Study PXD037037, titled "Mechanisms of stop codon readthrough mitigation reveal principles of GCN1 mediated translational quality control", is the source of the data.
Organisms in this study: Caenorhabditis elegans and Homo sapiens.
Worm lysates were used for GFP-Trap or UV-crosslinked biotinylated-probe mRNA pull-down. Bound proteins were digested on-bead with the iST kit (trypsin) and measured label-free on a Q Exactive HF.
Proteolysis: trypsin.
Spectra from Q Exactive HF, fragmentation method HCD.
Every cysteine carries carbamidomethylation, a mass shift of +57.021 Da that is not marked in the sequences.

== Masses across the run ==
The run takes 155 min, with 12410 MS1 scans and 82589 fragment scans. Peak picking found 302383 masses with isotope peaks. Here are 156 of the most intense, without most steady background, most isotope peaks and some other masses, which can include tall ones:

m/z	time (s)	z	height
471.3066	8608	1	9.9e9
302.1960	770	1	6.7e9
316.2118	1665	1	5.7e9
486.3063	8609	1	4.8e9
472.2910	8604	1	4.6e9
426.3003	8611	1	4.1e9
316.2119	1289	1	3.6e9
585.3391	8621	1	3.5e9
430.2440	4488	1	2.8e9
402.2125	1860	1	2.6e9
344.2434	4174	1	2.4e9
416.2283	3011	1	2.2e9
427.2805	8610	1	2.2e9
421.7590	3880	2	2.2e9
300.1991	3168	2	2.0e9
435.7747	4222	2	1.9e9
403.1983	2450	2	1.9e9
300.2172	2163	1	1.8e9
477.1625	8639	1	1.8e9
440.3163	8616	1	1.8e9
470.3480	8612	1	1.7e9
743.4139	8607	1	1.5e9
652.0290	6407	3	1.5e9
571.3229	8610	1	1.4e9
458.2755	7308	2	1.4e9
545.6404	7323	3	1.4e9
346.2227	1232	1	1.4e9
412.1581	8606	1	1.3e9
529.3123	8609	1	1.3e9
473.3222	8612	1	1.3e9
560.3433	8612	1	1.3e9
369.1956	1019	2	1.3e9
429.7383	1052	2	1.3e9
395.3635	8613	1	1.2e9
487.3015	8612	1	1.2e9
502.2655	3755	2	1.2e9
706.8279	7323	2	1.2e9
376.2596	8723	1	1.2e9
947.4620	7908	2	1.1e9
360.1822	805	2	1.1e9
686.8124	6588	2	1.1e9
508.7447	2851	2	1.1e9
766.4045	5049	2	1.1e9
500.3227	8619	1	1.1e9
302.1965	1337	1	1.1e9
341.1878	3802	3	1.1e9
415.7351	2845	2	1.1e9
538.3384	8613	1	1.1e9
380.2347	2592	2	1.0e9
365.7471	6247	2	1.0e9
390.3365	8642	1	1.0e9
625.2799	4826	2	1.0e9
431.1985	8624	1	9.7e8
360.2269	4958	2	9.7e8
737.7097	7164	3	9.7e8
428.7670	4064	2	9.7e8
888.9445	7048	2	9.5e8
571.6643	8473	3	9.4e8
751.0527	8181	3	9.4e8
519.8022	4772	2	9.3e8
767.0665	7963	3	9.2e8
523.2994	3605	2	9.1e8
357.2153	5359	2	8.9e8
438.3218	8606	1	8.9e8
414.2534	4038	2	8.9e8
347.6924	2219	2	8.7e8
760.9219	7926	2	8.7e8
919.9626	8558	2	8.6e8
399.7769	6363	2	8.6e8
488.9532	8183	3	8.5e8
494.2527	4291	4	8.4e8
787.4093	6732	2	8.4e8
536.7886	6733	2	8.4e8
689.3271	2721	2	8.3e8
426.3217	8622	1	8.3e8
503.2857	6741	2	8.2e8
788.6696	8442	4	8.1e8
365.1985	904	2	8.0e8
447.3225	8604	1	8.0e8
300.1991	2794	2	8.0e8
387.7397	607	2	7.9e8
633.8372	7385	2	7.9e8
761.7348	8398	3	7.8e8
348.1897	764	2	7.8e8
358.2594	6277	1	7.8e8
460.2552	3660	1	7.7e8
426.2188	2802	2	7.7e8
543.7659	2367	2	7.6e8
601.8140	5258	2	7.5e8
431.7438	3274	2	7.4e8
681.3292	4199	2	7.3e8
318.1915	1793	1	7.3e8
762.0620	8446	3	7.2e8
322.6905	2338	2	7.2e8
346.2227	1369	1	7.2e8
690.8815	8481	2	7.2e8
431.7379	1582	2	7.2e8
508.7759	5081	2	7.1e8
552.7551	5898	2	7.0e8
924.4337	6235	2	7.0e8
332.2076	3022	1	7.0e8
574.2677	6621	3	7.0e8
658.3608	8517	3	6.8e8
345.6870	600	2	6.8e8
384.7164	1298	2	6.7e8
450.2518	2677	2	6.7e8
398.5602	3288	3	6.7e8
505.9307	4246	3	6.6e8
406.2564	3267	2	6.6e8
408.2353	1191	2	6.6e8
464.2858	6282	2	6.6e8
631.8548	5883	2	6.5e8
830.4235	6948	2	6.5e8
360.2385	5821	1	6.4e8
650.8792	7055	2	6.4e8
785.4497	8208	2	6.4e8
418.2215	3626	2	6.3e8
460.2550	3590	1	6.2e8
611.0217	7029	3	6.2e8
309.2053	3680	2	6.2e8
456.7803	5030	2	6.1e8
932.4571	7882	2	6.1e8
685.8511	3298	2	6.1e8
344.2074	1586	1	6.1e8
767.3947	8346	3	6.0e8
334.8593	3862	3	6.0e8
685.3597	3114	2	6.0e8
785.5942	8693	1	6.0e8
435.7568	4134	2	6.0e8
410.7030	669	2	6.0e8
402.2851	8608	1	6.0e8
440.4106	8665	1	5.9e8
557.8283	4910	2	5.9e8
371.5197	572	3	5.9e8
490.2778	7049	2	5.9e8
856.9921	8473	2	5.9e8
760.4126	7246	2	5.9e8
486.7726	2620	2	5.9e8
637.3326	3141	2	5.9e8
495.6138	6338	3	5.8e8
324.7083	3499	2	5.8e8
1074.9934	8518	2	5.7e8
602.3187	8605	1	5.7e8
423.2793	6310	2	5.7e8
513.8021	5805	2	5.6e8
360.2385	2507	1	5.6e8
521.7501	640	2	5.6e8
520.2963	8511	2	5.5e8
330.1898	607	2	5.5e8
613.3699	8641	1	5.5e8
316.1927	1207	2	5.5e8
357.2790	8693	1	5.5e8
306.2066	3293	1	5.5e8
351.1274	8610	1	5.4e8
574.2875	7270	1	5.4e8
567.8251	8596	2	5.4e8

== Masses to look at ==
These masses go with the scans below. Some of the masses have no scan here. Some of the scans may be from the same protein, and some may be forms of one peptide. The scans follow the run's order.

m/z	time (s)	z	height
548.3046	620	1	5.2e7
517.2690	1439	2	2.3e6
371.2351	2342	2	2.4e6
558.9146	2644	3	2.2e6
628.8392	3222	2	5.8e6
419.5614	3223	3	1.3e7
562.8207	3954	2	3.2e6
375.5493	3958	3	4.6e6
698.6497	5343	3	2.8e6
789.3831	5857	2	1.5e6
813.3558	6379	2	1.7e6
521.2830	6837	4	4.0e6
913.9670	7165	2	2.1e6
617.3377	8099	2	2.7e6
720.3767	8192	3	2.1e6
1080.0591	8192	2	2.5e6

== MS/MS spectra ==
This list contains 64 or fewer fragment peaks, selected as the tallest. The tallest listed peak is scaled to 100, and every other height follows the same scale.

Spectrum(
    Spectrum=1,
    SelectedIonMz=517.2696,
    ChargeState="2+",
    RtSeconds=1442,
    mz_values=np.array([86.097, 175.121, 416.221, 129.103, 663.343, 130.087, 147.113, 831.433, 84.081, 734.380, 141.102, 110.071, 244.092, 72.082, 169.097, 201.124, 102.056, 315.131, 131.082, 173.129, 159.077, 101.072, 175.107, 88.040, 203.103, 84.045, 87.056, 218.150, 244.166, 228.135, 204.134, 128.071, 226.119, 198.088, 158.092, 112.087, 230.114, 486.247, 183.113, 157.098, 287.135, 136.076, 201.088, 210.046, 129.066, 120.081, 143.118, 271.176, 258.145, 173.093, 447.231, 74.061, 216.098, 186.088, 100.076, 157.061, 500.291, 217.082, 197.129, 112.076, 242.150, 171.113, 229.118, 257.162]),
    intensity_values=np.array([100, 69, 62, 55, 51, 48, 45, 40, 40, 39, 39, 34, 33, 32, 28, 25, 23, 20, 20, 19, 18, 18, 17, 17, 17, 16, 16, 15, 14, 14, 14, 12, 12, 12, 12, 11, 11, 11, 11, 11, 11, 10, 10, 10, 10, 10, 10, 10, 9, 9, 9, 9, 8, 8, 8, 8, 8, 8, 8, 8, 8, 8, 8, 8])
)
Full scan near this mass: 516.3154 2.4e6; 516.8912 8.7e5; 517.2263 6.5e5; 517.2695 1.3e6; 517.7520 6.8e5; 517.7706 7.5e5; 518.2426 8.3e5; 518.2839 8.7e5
ID: TTPAGSSIGSR - 90%
Fragment matches: 175.12 -> y1 | 663.34 -> y7 | 734.38 -> y8 | 831.43 -> y9 | 416.22 -> y9^2 | 203.10 -> b2 | 158.09 -> y1-17 | 74.06 -> a1 | 175.11 -> a2 | 198.09 -> internal-AGS-18 | 216.10 -> internal-AGS | 226.12 -> internal-PAG | 258.15 -> internal-SIG | 86.10 -> immonium L/I | 112.09 -> immonium R-17

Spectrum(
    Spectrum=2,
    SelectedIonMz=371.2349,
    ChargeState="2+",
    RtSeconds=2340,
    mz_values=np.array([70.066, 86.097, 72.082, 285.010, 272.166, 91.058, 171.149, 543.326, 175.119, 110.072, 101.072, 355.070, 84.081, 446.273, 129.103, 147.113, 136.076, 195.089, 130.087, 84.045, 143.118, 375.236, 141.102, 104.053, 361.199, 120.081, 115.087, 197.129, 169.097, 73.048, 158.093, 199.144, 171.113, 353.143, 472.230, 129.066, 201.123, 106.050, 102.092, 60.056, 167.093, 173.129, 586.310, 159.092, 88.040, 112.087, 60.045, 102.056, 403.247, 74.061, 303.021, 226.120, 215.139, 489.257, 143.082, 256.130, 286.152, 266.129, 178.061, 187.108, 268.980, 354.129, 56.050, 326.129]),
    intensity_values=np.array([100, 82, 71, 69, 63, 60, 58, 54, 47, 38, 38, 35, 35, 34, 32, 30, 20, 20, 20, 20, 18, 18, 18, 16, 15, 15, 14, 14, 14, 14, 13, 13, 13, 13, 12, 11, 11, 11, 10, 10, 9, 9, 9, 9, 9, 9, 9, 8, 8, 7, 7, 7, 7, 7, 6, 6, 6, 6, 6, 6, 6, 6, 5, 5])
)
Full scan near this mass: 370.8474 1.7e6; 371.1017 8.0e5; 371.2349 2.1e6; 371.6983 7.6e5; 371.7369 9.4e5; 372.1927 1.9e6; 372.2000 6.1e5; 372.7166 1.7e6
ID: VVPASIR - 55%
Fragment matches: 175.12 -> y1 | 375.24 -> y3 | 446.27 -> y4 | 543.33 -> y5 | 272.17 -> y5^2 | 199.14 -> b2 | 158.09 -> y1-17 | 171.15 -> a2 | 141.10 -> internal-PA-28 | 169.10 -> internal-PA | 173.13 -> internal-SI-28 | 197.13 -> internal-VP | 201.12 -> internal-SI | 256.13 -> internal-PAS | 60.05 -> immonium S | 70.07 -> immonium P | 72.08 -> immonium V | 86.10 -> immonium L/I | 112.09 -> immonium R-17

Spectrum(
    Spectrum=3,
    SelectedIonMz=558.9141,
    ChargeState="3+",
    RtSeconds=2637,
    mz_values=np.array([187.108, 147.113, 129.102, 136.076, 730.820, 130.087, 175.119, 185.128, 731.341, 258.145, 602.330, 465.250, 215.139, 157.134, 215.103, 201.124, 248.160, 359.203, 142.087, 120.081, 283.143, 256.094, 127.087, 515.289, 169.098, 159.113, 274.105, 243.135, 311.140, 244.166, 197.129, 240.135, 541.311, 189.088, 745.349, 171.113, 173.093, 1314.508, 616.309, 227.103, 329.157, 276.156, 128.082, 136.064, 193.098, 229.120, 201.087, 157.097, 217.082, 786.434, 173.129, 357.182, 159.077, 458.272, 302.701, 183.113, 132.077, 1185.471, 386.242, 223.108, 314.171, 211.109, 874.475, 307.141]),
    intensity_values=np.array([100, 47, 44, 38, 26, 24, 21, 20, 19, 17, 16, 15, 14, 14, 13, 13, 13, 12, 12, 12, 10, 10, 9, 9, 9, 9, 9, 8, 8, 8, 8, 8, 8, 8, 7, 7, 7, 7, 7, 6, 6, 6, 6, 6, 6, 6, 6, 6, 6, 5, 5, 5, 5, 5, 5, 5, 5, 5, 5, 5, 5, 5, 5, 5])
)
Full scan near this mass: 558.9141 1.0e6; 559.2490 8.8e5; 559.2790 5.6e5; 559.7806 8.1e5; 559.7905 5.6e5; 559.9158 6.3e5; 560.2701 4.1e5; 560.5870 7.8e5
ID: DVGGGYDAERESYEK - 60%
Fragment matches: 147.11 -> y1 | 276.16 -> y2 | 730.82 -> y13^2 | 215.10 -> b2 | 129.10 -> y1-18 | 130.09 -> y1-17 | 258.15 -> y2-18 | 211.11 -> y3-18^2 | 311.14 -> b4-18 | 187.11 -> a2 | 136.08 -> immonium Y

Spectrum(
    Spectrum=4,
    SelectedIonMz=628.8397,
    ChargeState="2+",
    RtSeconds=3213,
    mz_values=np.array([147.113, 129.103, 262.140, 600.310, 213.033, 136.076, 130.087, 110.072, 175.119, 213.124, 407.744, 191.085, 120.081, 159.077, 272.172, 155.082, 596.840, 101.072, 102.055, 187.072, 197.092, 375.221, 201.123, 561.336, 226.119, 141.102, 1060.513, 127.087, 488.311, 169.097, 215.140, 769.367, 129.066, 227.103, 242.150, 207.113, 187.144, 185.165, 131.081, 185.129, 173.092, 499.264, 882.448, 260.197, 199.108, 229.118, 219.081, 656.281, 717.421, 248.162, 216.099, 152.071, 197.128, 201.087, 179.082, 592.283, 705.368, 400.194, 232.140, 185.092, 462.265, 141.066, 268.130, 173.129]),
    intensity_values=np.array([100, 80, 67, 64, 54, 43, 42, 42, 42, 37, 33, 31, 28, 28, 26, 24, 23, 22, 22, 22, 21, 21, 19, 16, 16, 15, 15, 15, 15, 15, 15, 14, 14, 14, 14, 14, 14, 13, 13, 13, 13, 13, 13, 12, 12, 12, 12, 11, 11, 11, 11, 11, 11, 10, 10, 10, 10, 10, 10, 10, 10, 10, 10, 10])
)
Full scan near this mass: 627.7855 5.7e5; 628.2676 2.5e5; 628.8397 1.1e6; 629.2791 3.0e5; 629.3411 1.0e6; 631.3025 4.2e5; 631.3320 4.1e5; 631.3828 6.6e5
ID: M[Oxidation]ANSHVILIDK - 99%
Fragment matches: 147.11 -> y1 | 262.14 -> y2 | 375.22 -> y3 | 488.31 -> y4 | 219.08 -> b2 | 656.28 -> b6 | 769.37 -> b7 | 882.45 -> b8 | 129.10 -> y1-18 | 130.09 -> y1-17 | 155.08 -> b2-64 | 592.28 -> b6-64 | 705.37 -> b7-64 | 191.09 -> a2 | 596.84 -> prec-64^2 | 110.07 -> immonium H

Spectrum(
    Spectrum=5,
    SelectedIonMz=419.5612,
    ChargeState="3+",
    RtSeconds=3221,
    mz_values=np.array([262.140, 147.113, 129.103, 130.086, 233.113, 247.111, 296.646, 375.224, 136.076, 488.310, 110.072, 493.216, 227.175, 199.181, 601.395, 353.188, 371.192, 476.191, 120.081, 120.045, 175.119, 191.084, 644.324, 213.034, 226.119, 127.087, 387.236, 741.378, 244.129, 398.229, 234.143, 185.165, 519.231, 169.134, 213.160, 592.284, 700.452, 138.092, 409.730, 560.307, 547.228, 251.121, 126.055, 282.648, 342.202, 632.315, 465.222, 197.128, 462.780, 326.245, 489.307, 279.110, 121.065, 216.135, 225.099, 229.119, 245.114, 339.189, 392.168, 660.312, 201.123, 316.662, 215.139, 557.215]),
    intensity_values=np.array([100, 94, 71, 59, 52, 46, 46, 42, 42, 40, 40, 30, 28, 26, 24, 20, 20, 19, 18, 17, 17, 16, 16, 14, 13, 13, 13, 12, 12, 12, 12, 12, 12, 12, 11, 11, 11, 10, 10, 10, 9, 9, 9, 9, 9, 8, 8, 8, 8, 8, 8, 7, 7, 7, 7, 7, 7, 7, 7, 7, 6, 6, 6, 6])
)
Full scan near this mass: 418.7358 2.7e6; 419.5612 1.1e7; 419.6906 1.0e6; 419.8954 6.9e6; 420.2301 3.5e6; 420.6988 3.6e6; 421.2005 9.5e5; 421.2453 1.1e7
The same neutral mass as scan 4, at another charge and at about the same time. Recurring here: that scan's y1, y2, y3 and y4.
ID: M[Oxidation]ANSHVILIDK - 99%
Fragment matches: 147.11 -> y1 | 262.14 -> y2 | 375.22 -> y3 | 488.31 -> y4 | 601.40 -> y5 | 462.78 -> y8^2 | 557.22 -> b5 | 279.11 -> b5^2 | 129.10 -> y1-18 | 130.09 -> y1-17 | 244.13 -> y2-18 | 245.11 -> y2-17 | 493.22 -> b5-64 | 592.28 -> b6-64 | 191.08 -> a2 | 398.23 -> prec-64^3 | 326.25 -> internal-VIL | 342.20 -> internal-LID | 110.07 -> immonium H

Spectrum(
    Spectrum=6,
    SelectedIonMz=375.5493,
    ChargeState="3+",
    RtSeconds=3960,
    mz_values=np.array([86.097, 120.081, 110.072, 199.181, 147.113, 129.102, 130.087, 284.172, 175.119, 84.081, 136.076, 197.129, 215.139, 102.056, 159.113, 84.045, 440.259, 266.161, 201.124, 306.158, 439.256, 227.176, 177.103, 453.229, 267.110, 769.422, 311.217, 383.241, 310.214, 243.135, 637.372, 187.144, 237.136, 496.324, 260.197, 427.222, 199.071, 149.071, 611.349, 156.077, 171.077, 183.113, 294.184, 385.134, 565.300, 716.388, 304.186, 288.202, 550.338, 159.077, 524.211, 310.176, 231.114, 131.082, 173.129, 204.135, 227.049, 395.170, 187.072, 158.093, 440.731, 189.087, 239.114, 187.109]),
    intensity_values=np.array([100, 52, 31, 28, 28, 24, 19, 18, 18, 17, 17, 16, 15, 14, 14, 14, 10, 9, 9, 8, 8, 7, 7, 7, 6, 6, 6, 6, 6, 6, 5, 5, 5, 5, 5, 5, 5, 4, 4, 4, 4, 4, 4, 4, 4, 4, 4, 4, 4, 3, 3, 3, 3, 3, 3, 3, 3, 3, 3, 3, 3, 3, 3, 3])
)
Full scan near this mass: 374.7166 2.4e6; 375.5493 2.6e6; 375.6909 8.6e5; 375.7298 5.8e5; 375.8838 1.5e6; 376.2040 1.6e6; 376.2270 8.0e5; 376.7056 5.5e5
ID: LLESADLVHK - 99%
Fragment matches: 147.11 -> y1 | 284.17 -> y2 | 383.24 -> y3 | 496.32 -> y4 | 611.35 -> y5 | 769.42 -> y7 | 227.18 -> b2 | 129.10 -> y1-18 | 130.09 -> y1-17 | 266.16 -> y2-18 | 440.73 -> y8-18^2 | 199.18 -> a2 | 84.05 -> immonium E-18 | 84.08 -> immonium K-17 | 86.10 -> immonium L/I | 102.06 -> immonium E | 110.07 -> immonium H

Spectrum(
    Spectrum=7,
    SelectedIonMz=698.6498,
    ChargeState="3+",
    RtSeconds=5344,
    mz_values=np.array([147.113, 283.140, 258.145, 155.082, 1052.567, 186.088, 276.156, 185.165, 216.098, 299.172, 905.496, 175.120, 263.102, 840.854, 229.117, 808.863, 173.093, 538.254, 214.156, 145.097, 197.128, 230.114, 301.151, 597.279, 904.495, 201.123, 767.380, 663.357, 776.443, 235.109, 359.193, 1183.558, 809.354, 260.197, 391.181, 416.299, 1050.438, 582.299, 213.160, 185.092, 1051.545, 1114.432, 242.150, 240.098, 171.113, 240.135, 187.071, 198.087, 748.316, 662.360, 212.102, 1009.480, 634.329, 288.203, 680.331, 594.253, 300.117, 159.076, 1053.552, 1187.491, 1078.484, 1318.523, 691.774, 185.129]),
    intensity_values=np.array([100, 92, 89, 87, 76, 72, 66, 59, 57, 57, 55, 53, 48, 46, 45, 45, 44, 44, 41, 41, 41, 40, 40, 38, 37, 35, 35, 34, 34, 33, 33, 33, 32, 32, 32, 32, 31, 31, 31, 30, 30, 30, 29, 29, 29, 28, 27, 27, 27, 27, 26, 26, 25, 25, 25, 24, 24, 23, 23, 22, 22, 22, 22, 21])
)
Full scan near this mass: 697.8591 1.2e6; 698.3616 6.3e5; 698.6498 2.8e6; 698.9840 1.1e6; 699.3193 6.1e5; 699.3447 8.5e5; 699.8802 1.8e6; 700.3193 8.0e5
ID: ATQIGQIMHGM[Oxidation]EQDFDEK - 95%
Fragment matches: 147.11 -> y1 | 276.16 -> y2 | 391.18 -> y3 | 538.25 -> y4 | 1114.43 -> y9 | 691.77 -> y11^2 | 748.32 -> y12^2 | 840.85 -> y14^2 | 173.09 -> b2 | 301.15 -> b3 | 258.15 -> y2-18 | 1050.44 -> y9-64 | 155.08 -> b2-18 | 283.14 -> b3-18 | 145.10 -> a2 | 299.17 -> internal-QIG

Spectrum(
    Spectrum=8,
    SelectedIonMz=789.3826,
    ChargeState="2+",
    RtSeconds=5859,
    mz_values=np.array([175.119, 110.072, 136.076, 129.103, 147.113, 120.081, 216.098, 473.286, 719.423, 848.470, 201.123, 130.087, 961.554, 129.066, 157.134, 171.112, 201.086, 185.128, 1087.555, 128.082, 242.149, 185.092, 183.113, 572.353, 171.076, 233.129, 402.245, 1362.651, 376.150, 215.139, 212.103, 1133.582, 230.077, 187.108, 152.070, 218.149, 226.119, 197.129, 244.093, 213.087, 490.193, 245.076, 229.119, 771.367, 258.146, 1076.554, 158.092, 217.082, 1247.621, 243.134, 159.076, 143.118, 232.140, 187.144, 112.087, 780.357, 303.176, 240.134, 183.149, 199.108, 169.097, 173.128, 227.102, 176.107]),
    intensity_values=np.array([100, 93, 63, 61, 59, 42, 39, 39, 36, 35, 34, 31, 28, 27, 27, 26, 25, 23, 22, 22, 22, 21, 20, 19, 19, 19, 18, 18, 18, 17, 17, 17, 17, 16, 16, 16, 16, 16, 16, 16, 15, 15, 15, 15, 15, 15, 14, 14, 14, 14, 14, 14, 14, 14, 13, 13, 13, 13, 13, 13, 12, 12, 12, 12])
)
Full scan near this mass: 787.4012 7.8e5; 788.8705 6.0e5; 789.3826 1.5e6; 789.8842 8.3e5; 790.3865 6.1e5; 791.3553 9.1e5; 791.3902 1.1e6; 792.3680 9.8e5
ID: TNDNGDLEFVAVQR - 99%
Fragment matches: 175.12 -> y1 | 303.18 -> y2 | 402.25 -> y3 | 473.29 -> y4 | 572.35 -> y5 | 719.42 -> y6 | 848.47 -> y7 | 961.55 -> y8 | 1076.55 -> y9 | 1133.58 -> y10 | 1247.62 -> y11 | 1362.65 -> y12 | 216.10 -> b2 | 158.09 -> y1-17 | 112.09 -> immonium R-17 | 120.08 -> immonium F

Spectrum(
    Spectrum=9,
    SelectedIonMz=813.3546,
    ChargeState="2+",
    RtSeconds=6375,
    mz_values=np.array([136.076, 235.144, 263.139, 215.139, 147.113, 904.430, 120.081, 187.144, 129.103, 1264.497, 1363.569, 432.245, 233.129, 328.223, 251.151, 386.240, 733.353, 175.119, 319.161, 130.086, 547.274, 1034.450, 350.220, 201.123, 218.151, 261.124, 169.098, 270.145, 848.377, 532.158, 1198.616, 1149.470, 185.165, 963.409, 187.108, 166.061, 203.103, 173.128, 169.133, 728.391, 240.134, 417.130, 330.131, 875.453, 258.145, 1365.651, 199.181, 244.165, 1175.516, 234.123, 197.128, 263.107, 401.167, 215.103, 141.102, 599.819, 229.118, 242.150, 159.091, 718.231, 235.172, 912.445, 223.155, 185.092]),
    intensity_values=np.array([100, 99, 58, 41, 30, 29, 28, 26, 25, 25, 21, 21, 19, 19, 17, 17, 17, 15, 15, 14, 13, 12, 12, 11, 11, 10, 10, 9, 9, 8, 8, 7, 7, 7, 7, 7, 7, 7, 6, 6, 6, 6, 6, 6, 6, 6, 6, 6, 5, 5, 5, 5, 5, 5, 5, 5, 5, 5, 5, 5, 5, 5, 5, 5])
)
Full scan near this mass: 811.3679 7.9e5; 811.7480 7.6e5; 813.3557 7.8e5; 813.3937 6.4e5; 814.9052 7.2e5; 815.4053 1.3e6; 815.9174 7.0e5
ID: VYVDDADDWDLGDK - 99%
Fragment matches: 147.11 -> y1 | 319.16 -> y3 | 432.25 -> y4 | 547.27 -> y5 | 733.35 -> y6 | 848.38 -> y7 | 963.41 -> y8 | 1034.45 -> y9 | 1149.47 -> y10 | 1264.50 -> y11 | 1363.57 -> y12 | 263.14 -> b2 | 129.10 -> y1-18 | 130.09 -> y1-17 | 235.14 -> a2 | 187.11 -> internal-VD-28 | 201.12 -> internal-DL-28 | 215.10 -> internal-VD | 229.12 -> internal-DL | 330.13 -> internal-VDD | 401.17 -> internal-VDDA | 136.08 -> immonium Y | 159.09 -> immonium W

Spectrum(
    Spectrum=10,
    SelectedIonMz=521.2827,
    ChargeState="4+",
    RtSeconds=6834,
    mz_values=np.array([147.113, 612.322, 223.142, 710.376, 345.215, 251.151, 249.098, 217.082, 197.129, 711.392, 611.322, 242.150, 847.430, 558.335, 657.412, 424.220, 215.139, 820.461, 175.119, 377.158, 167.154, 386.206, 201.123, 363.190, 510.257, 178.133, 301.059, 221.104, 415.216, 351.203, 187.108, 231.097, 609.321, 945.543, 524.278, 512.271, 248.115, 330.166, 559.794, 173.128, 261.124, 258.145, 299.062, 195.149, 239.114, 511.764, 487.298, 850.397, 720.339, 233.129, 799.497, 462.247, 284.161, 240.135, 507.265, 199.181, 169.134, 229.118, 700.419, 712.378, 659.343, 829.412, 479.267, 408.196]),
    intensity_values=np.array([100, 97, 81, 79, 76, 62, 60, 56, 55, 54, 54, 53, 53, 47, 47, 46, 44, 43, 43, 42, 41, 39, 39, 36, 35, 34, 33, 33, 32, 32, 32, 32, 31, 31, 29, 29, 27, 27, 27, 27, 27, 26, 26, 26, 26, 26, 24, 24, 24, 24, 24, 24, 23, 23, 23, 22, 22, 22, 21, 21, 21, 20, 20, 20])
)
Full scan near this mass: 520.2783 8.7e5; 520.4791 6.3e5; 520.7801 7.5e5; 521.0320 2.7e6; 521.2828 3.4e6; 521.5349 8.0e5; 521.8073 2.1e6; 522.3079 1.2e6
ID: LQQHLTEIASLHTVFSEK at M+1 - 99%
Fragment matches: 147.11 -> y1 | 363.19 -> y3 | 510.26 -> y4 | 609.32 -> y5 | 710.38 -> y6 | 847.43 -> y7 | 424.22 -> y7^2 | 524.28 -> y9^2 | 559.79 -> y10^2 | 242.15 -> b2 | 507.27 -> b4 | 258.15 -> y2-18 | 829.41 -> y7-18 | 415.22 -> y7-18^2

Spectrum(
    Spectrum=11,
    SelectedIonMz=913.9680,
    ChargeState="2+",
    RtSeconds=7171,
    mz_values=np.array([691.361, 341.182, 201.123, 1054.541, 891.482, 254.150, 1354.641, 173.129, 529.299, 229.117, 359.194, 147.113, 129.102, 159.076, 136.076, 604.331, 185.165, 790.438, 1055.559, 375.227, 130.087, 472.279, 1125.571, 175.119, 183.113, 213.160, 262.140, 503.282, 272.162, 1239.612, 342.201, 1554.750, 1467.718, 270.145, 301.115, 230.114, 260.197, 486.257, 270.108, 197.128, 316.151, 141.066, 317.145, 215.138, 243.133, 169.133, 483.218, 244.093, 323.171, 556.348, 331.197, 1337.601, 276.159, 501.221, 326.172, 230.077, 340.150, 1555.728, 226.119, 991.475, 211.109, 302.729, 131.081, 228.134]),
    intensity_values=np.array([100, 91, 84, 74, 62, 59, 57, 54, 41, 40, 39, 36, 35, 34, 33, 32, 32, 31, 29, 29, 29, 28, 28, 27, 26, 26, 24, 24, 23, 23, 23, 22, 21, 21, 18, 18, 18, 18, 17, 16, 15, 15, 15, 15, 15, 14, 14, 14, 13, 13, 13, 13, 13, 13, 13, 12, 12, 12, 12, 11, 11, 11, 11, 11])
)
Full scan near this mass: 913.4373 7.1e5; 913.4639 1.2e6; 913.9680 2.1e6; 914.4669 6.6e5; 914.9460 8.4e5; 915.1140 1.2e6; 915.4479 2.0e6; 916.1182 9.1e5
ID: ASLSIDNAYTVSTQLDK at M+1 - 99%
Fragment matches: 147.11 -> y1 | 262.14 -> y2 | 375.23 -> y3 | 503.28 -> y4 | 604.33 -> y5 | 691.36 -> y6 | 790.44 -> y7 | 891.48 -> y8 | 1054.54 -> y9 | 1125.57 -> y10 | 1239.61 -> y11 | 1354.64 -> y12 | 1467.72 -> y13 | 1554.75 -> y14 | 159.08 -> b2 | 272.16 -> b3 | 359.19 -> b4 | 472.28 -> b5 | 129.10 -> y1-18 | 130.09 -> y1-17 | 486.26 -> y4-17 | 1337.60 -> y12-17 | 141.07 -> b2-18 | 254.15 -> b3-18 | 341.18 -> b4-18 | 131.08 -> a2 | 331.20 -> a4 | 173.13 -> internal-SL-28 | 183.11 -> internal-SL-18 | 201.12 -> internal-SL | 229.12 -> internal-ID | 230.08 -> internal-DN | 230.11 -> internal-TQ | 301.12 -> internal-DNA | 316.15 -> internal-SID | 317.15 -> internal-STQ | 136.08 -> immonium Y

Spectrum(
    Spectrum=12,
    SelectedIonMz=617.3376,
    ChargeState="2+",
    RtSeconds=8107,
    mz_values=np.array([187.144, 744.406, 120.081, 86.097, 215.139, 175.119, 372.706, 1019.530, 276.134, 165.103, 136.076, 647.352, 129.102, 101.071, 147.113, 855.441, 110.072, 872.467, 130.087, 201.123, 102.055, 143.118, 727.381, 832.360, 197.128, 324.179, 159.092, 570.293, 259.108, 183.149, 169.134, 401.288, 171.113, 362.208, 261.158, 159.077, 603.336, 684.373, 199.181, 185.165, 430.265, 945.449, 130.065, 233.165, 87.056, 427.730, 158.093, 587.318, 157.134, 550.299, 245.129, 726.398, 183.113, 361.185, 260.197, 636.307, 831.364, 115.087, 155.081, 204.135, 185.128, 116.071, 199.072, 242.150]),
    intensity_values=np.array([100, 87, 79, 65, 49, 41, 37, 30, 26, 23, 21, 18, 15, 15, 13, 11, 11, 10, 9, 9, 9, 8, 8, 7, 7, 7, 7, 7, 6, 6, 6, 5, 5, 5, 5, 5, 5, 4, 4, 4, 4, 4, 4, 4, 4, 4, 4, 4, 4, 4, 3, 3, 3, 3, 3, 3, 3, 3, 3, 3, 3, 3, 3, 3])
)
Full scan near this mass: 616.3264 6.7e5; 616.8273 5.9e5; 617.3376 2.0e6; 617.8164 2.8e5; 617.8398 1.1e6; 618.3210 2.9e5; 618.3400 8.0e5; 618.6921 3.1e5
ID: TIFQPPFIDR - 99%
Fragment matches: 175.12 -> y1 | 550.30 -> y4 | 647.35 -> y5 | 324.18 -> y5^2 | 744.41 -> y6 | 372.71 -> y6^2 | 872.47 -> y7 | 1019.53 -> y8 | 215.14 -> b2 | 362.21 -> b3 | 587.32 -> b5 | 684.37 -> b6 | 158.09 -> y1-17 | 726.40 -> y6-18 | 727.38 -> y6-17 | 855.44 -> y7-17 | 427.73 -> y7-18^2 | 197.13 -> b2-18 | 570.29 -> b5-17 | 187.14 -> a2 | 233.17 -> internal-IF-28 | 245.13 -> internal-PF | 261.16 -> internal-IF | 276.13 -> internal-FQ | 86.10 -> immonium L/I | 101.07 -> immonium Q | 120.08 -> immonium F

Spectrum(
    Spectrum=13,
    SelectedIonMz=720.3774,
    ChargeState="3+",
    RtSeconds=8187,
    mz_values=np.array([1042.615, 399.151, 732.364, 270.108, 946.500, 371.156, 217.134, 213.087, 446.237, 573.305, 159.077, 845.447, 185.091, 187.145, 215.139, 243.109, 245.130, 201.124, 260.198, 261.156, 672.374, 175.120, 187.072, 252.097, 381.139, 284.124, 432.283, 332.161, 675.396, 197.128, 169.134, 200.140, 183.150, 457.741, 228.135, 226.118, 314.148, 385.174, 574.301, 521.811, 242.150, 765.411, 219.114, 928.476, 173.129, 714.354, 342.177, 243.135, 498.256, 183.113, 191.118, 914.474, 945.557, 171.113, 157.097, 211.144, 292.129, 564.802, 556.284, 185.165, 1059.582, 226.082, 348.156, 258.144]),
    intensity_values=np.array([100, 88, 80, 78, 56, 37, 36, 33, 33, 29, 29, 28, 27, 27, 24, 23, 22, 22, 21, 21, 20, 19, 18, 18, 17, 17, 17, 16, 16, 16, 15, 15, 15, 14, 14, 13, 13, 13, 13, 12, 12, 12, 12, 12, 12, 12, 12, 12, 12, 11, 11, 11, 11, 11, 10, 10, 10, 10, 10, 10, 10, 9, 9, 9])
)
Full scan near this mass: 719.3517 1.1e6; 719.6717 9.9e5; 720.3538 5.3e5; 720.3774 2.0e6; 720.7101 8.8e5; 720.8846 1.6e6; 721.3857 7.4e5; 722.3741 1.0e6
ID: GEPFSLQVNQITLGTQGQNK - 90%
Fragment matches: 261.16 -> y2 | 446.24 -> y4 | 574.30 -> y5 | 732.36 -> y7 | 845.45 -> y8 | 946.50 -> y9 | 1059.58 -> y10 | 187.07 -> b2 | 284.12 -> b3 | 714.35 -> y7-18 | 928.48 -> y9-18 | 159.08 -> a2 | 314.15 -> internal-QGQ | 332.16 -> internal-PFS | 342.18 -> internal-QVN | 573.31 -> internal-PFSLQ | 672.37 -> internal-PFSLQV

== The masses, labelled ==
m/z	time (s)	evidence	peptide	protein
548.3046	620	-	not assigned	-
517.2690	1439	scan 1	TTPAGSSIGSR	deps-1
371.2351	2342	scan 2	VVPASIR (uncertain)	deps-1, if the peptide is right
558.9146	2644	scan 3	DVGGGYDAERESYEK (uncertain)	syx-18, if the peptide is right
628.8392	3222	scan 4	M[Oxidation]ANSHVILIDK	ttr-17
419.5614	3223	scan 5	M[Oxidation]ANSHVILIDK	ttr-17
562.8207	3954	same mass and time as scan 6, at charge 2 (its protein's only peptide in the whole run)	LLESADLVHK	sec-10 (rests on one peptide)
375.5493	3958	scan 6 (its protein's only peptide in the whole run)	LLESADLVHK	sec-10 (rests on one peptide)
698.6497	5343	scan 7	ATQIGQIMHGM[Oxidation]EQDFDEK	pat-10
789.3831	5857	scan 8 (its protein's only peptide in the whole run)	TNDNGDLEFVAVQR	ndx-6 (rests on one peptide)
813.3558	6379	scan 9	VYVDDADDWDLGDK	hmr-1
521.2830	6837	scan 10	LQQHLTEIASLHTVFSEK at M+1	syx-18
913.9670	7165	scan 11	ASLSIDNAYTVSTQLDK at M+1	hmr-1
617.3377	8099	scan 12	TIFQPPFIDR	syx-18
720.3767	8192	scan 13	GEPFSLQVNQITLGTQGQNK	hmr-1
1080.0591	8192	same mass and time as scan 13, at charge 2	GEPFSLQVNQITLGTQGQNK	hmr-1

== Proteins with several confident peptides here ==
- Scans 9, 11 and 13: 3 peptides of Cadherin-related hmr-1 (hmr-1, Q967F4). These scans cover residues 2011-2024 and 2637-2673 of its 2920 residues.
- Scans 10 and 12: 2 peptides of t-SNARE coiled-coil homology domain-containing protein (syx-18, O76413). These scans cover residues 2-11 and 336-353 of its 415 residues. Scan 3 may belong here too.